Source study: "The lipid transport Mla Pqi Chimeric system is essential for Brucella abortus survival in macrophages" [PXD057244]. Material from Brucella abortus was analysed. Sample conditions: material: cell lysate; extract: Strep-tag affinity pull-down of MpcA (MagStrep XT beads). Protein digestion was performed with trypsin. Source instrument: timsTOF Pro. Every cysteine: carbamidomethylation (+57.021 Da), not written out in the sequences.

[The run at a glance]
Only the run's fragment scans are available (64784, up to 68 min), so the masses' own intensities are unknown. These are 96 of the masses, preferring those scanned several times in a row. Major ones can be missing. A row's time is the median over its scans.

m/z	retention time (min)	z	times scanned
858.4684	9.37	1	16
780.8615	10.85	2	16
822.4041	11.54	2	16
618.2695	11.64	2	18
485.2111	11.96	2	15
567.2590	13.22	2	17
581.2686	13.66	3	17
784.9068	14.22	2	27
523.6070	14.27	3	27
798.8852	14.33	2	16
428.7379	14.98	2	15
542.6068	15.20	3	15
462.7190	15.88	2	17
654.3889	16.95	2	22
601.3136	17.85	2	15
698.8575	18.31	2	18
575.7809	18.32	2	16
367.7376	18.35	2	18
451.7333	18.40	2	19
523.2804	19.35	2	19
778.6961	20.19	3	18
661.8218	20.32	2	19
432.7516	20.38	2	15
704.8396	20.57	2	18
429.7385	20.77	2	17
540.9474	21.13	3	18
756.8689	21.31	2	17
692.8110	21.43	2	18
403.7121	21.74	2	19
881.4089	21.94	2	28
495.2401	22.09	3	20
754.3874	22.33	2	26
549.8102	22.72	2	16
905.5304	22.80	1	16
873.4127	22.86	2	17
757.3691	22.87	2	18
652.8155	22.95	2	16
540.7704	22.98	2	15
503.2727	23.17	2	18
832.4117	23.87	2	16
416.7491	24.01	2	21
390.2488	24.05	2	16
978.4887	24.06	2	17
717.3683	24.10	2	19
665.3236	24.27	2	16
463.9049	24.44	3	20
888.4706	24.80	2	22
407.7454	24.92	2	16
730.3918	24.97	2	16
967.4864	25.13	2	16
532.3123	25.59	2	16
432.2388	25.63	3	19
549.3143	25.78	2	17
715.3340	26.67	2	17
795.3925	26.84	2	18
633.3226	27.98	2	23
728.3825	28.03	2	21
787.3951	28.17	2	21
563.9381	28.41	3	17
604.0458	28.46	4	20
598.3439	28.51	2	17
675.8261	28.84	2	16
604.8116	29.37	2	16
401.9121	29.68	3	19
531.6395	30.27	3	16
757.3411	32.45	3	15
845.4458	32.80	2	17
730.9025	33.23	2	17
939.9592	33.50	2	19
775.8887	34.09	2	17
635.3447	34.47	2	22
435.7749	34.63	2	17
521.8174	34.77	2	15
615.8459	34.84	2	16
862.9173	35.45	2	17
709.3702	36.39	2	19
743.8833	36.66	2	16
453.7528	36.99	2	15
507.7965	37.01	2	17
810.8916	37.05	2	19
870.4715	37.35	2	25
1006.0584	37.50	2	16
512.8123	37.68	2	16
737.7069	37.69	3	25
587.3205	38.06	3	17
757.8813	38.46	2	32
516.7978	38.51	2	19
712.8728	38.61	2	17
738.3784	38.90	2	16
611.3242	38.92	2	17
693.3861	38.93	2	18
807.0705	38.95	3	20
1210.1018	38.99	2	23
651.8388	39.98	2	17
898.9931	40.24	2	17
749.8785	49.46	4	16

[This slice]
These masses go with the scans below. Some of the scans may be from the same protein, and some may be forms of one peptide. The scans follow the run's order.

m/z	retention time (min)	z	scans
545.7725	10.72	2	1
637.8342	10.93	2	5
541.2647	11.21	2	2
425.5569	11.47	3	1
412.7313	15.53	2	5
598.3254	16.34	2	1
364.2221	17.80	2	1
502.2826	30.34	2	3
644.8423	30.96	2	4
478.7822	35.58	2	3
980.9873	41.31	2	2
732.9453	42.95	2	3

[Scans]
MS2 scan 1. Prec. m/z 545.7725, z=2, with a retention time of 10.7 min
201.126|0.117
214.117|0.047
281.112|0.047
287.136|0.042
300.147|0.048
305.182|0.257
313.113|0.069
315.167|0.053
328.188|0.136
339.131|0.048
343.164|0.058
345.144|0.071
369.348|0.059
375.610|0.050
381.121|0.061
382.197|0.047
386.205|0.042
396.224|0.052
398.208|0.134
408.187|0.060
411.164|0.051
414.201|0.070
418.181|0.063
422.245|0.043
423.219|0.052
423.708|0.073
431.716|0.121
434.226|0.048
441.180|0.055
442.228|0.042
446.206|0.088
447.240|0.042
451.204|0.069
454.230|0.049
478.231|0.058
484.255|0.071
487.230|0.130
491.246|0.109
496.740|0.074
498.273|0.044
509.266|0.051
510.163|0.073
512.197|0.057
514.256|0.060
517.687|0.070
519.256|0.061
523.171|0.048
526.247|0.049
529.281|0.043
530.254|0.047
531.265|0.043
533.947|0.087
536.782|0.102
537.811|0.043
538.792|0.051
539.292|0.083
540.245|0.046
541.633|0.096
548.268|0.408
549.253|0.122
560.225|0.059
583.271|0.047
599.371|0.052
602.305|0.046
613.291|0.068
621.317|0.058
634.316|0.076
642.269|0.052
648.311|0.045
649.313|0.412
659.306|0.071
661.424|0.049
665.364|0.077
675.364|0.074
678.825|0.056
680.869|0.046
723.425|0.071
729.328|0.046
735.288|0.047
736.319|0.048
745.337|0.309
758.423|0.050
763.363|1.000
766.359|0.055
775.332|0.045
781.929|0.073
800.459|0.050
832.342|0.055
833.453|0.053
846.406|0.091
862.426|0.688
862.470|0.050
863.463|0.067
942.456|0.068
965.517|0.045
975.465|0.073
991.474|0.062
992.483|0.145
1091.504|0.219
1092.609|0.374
First choice: VEVNTGGETGK, 0.99
From: LPS export ABC transporter periplasmic protein LptC (BruAb1_0151, Q57FM1)
Explained peaks: [(201.126, "a2"), (214.117, "internal VN"), (305.182, "y3"), (315.167, "internal VNT"), (328.188, "b3"), (343.164, "internal EVN"), (431.716, "y9^2+"), (434.226, "y4"), (442.228, "b4"), (487.230, "y10-H2O^2+"), (491.246, "y5"), (526.247, "b5-NH3"), (530.254, "y6-H2O"), (548.268, "y6"), (583.271, "b6-NH3"), (649.313, "y7"), (763.363, "y8"), (862.426, "y9"), (991.474, "y10")]

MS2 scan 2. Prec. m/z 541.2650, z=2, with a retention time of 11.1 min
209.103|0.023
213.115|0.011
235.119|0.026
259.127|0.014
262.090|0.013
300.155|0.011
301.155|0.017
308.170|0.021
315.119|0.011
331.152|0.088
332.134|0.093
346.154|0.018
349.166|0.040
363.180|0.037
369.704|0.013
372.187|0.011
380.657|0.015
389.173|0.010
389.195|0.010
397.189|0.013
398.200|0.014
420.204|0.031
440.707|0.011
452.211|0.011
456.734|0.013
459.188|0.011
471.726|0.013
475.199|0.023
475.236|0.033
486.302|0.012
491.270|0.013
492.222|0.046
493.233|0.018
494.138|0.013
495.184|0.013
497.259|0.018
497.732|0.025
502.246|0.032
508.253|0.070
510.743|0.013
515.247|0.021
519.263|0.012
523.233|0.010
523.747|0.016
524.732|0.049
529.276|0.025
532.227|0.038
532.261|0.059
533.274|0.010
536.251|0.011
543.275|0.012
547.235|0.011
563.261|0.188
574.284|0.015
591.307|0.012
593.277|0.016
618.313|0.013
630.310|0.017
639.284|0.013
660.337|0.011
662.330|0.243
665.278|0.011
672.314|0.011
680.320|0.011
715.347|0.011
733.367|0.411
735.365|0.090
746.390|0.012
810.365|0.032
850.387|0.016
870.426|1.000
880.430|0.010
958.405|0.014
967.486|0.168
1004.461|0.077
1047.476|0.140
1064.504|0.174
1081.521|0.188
First choice: NPHAVAEMGR, 0.99
From: beta-N-acetylhexosaminidase (BruAb1_0891, Q57DM8)
Explained peaks: [(209.103, "internal HA"), (235.119, "internal PH"), (300.155, "internal VAE"), (308.170, "internal HAV"), (331.152, "b3-H2O"), (332.134, "b3-NH3"), (346.154, "y3-NH3"), (349.166, "b3"), (363.180, "y3"), (420.204, "b4"), (475.199, "y4-NH3"), (475.236, "y9-H2O^2+"), (491.270, "a5"), (492.222, "y4"), (502.246, "b5-NH3"), (519.263, "b5"), (532.261, "parent-H2O^2+"), (563.261, "y5"), (662.330, "y6"), (715.347, "y7-H2O"), (733.367, "y7"), (850.387, "b8"), (870.426, "y8"), (967.486, "y9"), (1081.521, "parent")]

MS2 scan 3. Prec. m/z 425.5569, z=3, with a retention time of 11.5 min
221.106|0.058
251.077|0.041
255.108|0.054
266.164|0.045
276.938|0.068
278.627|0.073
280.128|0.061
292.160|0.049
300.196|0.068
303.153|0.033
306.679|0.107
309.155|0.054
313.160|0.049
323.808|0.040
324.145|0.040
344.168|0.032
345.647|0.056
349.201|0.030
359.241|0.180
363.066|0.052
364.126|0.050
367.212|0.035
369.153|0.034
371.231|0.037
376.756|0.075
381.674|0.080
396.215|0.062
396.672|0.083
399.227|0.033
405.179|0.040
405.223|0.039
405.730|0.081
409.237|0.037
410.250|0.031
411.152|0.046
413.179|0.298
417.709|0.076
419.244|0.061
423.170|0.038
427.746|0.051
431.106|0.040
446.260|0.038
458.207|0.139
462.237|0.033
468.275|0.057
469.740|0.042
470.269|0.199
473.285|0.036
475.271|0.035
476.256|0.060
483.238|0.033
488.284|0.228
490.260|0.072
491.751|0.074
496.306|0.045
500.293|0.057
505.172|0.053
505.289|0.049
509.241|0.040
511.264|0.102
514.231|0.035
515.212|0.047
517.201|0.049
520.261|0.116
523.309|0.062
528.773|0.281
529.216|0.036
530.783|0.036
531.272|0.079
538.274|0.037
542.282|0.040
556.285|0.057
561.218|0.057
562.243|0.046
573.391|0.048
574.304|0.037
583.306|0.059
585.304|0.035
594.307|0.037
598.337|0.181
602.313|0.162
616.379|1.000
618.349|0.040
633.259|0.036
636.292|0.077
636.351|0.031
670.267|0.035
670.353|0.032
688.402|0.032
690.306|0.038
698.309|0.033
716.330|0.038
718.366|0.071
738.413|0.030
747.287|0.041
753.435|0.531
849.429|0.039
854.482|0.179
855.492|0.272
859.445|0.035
First choice: AFSDTHKELAR, 0.99
From: beta-N-acetylhexosaminidase (BruAb1_0891, Q57DM8)
Explained peaks: [(349.201, "internal THK-H2O"), (359.241, "y3"), (367.212, "internal THK"), (371.231, "internal KEL"), (427.746, "y7^2+"), (470.269, "y4-H2O"), (476.256, "y8-H2O^2+"), (488.284, "y4"), (520.261, "y9-NH3^2+"), (528.773, "y9^2+"), (602.313, "y10^2+"), (616.379, "y5"), (753.435, "y6"), (854.482, "y7")]

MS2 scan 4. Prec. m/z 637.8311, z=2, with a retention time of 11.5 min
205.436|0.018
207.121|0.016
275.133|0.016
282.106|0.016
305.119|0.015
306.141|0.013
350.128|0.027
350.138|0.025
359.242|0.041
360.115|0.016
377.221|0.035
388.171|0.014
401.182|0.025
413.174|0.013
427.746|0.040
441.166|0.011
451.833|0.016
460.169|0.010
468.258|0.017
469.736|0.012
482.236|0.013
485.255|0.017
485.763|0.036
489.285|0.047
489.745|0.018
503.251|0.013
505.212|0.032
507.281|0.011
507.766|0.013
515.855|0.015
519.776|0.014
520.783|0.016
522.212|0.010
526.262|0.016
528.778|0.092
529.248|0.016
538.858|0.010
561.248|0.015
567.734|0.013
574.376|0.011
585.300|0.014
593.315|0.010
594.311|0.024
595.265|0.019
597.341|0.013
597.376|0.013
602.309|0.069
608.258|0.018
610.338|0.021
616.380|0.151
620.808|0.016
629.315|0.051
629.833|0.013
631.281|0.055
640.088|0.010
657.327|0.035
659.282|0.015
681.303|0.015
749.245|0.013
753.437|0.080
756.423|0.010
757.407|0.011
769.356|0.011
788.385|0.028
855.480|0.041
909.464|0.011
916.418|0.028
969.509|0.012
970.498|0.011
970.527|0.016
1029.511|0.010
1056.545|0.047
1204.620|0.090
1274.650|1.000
The same neutral mass as scan 3, in a different charge state and at about the same time. The peaks in common include scan 3's y3, y5, y6, y7^2+, y9^2+ and y10^2+.
First choice: AFSDTHKELAR, 0.99
From: beta-N-acetylhexosaminidase (BruAb1_0891, Q57DM8)
Explained peaks: [(306.141, "b3"), (359.242, "y3"), (377.221, "y6^2+"), (427.746, "y7^2+"), (482.236, "internal DTHK"), (485.255, "y8^2+"), (519.776, "y9-H2O^2+"), (522.212, "b5"), (528.778, "y9^2+"), (593.315, "y10-H2O^2+"), (602.309, "y10^2+"), (616.380, "y5"), (629.315, "parent-NH3^2+"), (631.281, "a6"), (659.282, "b6"), (753.437, "y6"), (769.356, "b7-H2O"), (916.418, "b8"), (969.509, "y8"), (1029.511, "b9"), (1056.545, "y9"), (1274.650, "parent")]

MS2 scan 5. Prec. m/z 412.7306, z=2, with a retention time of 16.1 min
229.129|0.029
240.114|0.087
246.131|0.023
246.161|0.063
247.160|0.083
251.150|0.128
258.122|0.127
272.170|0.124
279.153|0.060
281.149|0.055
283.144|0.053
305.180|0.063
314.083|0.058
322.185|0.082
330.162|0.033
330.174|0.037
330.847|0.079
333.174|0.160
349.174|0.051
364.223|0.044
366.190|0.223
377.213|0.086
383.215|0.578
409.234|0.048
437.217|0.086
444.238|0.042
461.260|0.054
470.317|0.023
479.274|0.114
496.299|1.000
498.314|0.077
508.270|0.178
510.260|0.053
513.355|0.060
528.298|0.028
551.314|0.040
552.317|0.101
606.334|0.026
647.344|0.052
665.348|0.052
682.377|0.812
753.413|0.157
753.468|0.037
First choice: AAWLHAR, 0.99
From: beta-N-acetylhexosaminidase (BruAb1_0891, Q57DM8)
Explained peaks: [(229.129, "y2-NH3"), (251.150, "internal LH"), (258.122, "internal AW"), (281.149, "b5-H2O^2+"), (322.185, "internal LHA"), (366.190, "y3-NH3"), (377.213, "y6^2+"), (383.215, "y3"), (479.274, "y4-NH3"), (496.299, "y4"), (508.270, "internal AWLH"), (665.348, "y5-NH3"), (682.377, "y5"), (753.413, "y6")]

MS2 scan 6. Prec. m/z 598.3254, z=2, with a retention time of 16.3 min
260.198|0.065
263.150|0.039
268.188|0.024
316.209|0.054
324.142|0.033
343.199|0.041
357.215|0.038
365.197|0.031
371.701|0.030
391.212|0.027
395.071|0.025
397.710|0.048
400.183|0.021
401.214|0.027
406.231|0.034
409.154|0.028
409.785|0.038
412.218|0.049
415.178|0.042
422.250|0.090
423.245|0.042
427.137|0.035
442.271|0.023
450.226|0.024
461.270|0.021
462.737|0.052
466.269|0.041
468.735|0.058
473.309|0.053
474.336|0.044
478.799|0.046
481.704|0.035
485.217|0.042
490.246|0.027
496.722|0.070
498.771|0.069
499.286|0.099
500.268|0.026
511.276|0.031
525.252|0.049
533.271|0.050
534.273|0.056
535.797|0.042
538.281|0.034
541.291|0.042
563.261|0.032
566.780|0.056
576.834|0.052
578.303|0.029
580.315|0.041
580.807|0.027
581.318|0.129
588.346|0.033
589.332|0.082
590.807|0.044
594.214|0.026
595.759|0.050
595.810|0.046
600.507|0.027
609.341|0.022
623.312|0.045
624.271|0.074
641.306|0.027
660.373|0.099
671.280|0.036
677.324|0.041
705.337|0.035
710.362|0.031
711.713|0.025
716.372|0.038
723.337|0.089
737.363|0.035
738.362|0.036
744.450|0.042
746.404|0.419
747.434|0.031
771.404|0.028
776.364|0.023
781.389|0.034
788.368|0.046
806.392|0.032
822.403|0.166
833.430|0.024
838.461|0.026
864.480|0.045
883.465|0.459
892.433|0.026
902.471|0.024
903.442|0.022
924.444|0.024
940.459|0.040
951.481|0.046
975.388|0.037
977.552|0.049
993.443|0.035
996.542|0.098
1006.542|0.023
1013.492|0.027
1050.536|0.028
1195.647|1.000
First choice: AQLHSADVNLK, 0.99
From: LPS export ABC transporter periplasmic protein LptC (BruAb1_0151, Q57FM1)
Explained peaks: [(260.198, "y2"), (357.215, "y3-NH3"), (365.197, "y7-NH3^2+"), (400.183, "internal ADVN"), (468.735, "b9^2+"), (473.309, "y4"), (498.771, "y9^2+"), (588.346, "y5"), (705.337, "b7-H2O"), (723.337, "b7"), (746.404, "y7"), (822.403, "b8"), (883.465, "y8"), (996.542, "y9"), (1195.647, "parent")]

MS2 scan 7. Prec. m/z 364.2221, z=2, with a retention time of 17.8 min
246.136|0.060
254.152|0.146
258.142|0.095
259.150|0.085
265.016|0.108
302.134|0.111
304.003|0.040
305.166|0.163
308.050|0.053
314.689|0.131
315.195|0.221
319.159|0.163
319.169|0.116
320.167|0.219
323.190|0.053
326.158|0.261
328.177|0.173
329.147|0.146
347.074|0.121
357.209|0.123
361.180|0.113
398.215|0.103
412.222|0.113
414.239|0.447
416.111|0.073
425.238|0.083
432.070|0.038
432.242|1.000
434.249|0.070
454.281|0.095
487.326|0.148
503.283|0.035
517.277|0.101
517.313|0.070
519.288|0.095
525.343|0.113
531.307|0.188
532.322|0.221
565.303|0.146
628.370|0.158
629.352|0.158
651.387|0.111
First choice: VPVLDGK, 0.98
From: beta-N-acetylhexosaminidase (BruAb1_0891, Q57DM8)
Explained peaks: [(302.134, "y3-NH3"), (314.689, "y6^2+"), (319.159, "y3"), (414.239, "y4-H2O"), (425.238, "internal PVLD"), (432.242, "y4"), (531.307, "y5"), (628.370, "y6")]

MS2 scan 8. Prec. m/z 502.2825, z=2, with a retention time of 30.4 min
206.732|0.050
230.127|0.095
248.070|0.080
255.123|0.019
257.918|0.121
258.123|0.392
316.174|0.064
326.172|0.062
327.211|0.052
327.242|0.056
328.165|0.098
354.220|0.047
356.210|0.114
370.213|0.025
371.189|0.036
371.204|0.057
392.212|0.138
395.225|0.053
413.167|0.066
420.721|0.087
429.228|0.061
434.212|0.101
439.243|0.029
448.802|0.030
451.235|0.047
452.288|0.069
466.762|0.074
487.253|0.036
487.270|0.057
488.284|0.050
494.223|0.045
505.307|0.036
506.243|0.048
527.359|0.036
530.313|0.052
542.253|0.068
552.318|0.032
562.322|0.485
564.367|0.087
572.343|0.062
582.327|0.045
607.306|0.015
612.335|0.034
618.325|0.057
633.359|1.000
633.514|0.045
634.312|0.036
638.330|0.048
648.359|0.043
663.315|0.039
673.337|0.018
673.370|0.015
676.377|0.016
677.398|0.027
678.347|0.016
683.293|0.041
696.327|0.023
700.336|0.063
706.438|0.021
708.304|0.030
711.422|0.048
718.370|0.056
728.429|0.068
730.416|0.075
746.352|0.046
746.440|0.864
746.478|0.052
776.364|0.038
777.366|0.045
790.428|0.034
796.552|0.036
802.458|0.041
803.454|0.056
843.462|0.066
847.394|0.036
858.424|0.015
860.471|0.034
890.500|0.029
First choice: AWIAGISGTK, 0.99
From: beta-N-acetylhexosaminidase (BruAb1_0891, Q57DM8)
Explained peaks: [(230.127, "a2"), (258.123, "b2"), (371.204, "b3"), (392.212, "y4"), (466.762, "y9^2+"), (505.307, "y5"), (562.322, "y6"), (633.359, "y7"), (728.429, "y8-H2O"), (746.440, "y8")]

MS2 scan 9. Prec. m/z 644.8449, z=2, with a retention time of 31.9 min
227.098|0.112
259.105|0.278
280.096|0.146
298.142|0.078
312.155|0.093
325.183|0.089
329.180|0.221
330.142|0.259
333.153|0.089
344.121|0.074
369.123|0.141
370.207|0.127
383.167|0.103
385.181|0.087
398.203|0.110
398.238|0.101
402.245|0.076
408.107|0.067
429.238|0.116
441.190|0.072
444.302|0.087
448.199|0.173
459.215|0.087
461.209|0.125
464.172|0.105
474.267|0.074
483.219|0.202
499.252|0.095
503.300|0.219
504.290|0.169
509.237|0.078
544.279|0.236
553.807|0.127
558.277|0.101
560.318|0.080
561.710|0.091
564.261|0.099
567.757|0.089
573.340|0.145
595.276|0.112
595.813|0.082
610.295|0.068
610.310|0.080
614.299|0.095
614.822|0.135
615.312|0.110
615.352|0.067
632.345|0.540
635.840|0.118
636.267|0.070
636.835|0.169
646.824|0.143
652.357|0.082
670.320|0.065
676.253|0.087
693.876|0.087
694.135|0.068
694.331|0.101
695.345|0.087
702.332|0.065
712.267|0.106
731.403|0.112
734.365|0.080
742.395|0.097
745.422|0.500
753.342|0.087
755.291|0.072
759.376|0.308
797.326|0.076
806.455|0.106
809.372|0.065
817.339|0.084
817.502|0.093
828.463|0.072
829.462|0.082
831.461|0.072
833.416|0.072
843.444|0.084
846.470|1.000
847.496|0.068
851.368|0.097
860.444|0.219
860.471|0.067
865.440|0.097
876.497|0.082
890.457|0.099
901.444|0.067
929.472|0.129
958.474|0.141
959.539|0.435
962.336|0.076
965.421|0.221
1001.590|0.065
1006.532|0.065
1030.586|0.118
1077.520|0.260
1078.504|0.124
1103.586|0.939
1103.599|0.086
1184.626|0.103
First choice: NSGAITLEGISAR, 0.99
From: LPS export ABC transporter periplasmic protein LptC (BruAb1_0151, Q57FM1)
Explained peaks: [(259.105, "b3"), (329.180, "internal SGAI"), (330.142, "b4"), (429.238, "y4-NH3"), (503.300, "y5"), (544.279, "b6"), (615.312, "y6-NH3"), (632.345, "y6"), (635.840, "parent-H2O^2+"), (745.422, "y7"), (828.463, "y8-H2O"), (846.470, "y8"), (959.539, "y9"), (1030.586, "y10")]
Probable second peptide in the scan: VSPEALQYINR [z=2] - y3 402.245, y6 806.455, y8 1006.532, y9 1103.586

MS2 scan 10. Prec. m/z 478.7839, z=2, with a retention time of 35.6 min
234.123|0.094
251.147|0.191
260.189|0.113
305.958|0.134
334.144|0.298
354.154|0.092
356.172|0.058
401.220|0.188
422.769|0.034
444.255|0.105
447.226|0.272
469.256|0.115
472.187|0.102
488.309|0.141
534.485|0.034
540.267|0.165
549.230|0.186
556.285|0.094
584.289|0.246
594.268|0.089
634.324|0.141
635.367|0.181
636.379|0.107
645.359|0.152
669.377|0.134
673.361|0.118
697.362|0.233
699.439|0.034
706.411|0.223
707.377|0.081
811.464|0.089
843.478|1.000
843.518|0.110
First choice: LHAFDLLK, 0.99
From: beta-N-acetylhexosaminidase (BruAb1_0891, Q57DM8)
Explained peaks: [(251.147, "b2"), (356.172, "internal HAF"), (447.226, "internal AFDL"), (469.256, "b4"), (488.309, "y4"), (556.285, "a5"), (584.289, "b5"), (635.367, "y5"), (697.362, "b6"), (706.411, "y6"), (843.478, "y7")]

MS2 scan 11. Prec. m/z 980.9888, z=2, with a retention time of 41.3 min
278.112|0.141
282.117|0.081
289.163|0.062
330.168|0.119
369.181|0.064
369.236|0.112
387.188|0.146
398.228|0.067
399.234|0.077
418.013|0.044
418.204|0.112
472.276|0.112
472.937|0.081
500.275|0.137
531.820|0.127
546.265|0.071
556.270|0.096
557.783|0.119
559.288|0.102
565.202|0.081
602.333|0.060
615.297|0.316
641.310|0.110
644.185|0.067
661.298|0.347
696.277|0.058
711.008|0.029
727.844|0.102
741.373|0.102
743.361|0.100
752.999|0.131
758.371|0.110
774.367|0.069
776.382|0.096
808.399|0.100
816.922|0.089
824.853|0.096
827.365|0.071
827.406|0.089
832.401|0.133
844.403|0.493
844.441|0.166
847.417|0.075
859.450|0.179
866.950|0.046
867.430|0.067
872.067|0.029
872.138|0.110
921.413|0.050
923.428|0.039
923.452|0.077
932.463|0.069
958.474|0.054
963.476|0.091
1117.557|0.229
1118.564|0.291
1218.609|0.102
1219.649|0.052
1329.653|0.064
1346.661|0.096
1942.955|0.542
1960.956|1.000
First choice: DLTGLDQTPVFIDQEGGR, 0.99
From: beta-N-acetylhexosaminidase (BruAb1_0891, Q57DM8)
Explained peaks: [(289.163, "y3"), (330.168, "b3"), (369.181, "b4-H2O"), (387.188, "b4"), (418.204, "y4"), (472.276, "a5"), (500.275, "b5"), (546.265, "y5"), (559.288, "y10^2+"), (615.297, "b6"), (661.298, "y6"), (743.361, "b7"), (774.367, "y7"), (827.365, "b8-NH3"), (844.403, "b8"), (923.452, "b9-H2O"), (1117.557, "y10"), (1118.564, "y10 isotope"), (1218.609, "y11"), (1329.653, "y12-NH3"), (1346.661, "y12"), (1960.956, "parent")]

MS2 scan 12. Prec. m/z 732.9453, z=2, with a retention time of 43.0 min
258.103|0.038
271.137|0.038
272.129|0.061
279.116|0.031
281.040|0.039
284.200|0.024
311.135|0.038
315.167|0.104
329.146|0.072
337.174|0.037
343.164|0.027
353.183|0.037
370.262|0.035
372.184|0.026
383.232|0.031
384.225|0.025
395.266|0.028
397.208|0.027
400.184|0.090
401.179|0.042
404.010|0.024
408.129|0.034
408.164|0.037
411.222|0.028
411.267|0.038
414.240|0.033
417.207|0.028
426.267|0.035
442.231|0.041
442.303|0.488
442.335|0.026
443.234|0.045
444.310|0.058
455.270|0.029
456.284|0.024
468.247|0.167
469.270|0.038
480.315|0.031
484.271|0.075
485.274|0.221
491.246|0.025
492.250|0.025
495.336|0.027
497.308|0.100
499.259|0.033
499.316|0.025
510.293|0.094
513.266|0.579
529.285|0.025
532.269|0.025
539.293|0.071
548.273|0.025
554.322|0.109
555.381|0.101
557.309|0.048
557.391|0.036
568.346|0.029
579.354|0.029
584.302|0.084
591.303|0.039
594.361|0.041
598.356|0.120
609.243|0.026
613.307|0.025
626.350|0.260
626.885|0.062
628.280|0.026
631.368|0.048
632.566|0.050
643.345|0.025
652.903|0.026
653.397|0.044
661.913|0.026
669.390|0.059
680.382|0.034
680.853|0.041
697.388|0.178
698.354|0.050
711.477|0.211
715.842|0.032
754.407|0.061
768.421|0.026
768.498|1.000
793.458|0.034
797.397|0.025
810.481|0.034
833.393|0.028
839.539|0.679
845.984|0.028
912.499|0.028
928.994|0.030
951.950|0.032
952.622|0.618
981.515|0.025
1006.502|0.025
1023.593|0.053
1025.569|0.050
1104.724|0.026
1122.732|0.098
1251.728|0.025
First choice: AAAEGLLAGGVLPVVK, 0.99
From: beta-N-acetylhexosaminidase (BruAb1_0891, Q57DM8)
Explained peaks: [(315.167, "a4"), (329.146, "internal AAEG"), (343.164, "b4"), (400.184, "b5"), (442.303, "y4"), (485.274, "a6"), (513.266, "b6"), (555.381, "y5"), (598.356, "a7"), (626.350, "b7"), (652.903, "y14-H2O^2+"), (653.397, "y14-NH3^2+"), (661.913, "y14^2+"), (669.390, "a8"), (697.388, "b8"), (711.477, "y7"), (754.407, "b9"), (768.498, "y8"), (839.539, "y9"), (952.622, "y10"), (1023.593, "b12"), (1122.732, "y12")]

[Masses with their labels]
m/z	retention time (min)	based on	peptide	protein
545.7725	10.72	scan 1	VEVNTGGETGK	LPS export ABC transporter periplasmic protein LptC (Q57FM1)
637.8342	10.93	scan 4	AFSDTHKELAR	beta-N-acetylhexosaminidase (Q57DM8)
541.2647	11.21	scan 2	NPHAVAEMGR	beta-N-acetylhexosaminidase (Q57DM8)
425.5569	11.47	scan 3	AFSDTHKELAR	beta-N-acetylhexosaminidase (Q57DM8)
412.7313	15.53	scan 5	AAWLHAR	beta-N-acetylhexosaminidase (Q57DM8)
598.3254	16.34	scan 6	AQLHSADVNLK	LPS export ABC transporter periplasmic protein LptC (Q57FM1)
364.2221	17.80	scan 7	VPVLDGK	beta-N-acetylhexosaminidase (Q57DM8)
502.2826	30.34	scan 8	AWIAGISGTK	beta-N-acetylhexosaminidase (Q57DM8)
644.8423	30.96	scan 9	NSGAITLEGISAR	LPS export ABC transporter periplasmic protein LptC (Q57FM1)
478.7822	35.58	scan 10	LHAFDLLK	beta-N-acetylhexosaminidase (Q57DM8)
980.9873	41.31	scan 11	DLTGLDQTPVFIDQEGGR	beta-N-acetylhexosaminidase (Q57DM8)
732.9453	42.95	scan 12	AAAEGLLAGGVLPVVK	beta-N-acetylhexosaminidase (Q57DM8)

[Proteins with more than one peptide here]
- Scans 1, 6 and 9: 3 peptides of LPS export ABC transporter periplasmic protein LptC (BruAb1_0151, Q57FM1). These scans cover residues 56-66, 97-109 and 150-160 of its 217 residues.
- Scans 2, 3, 4, 5, 7, 8, 10, 11 and 12: 8 peptides of beta-N-acetylhexosaminidase (BruAb1_0891, Q57DM8). These scans cover residues 6-15, 54-71, 103-117, 147-172, 180-190 and 298-304 of its 339 residues.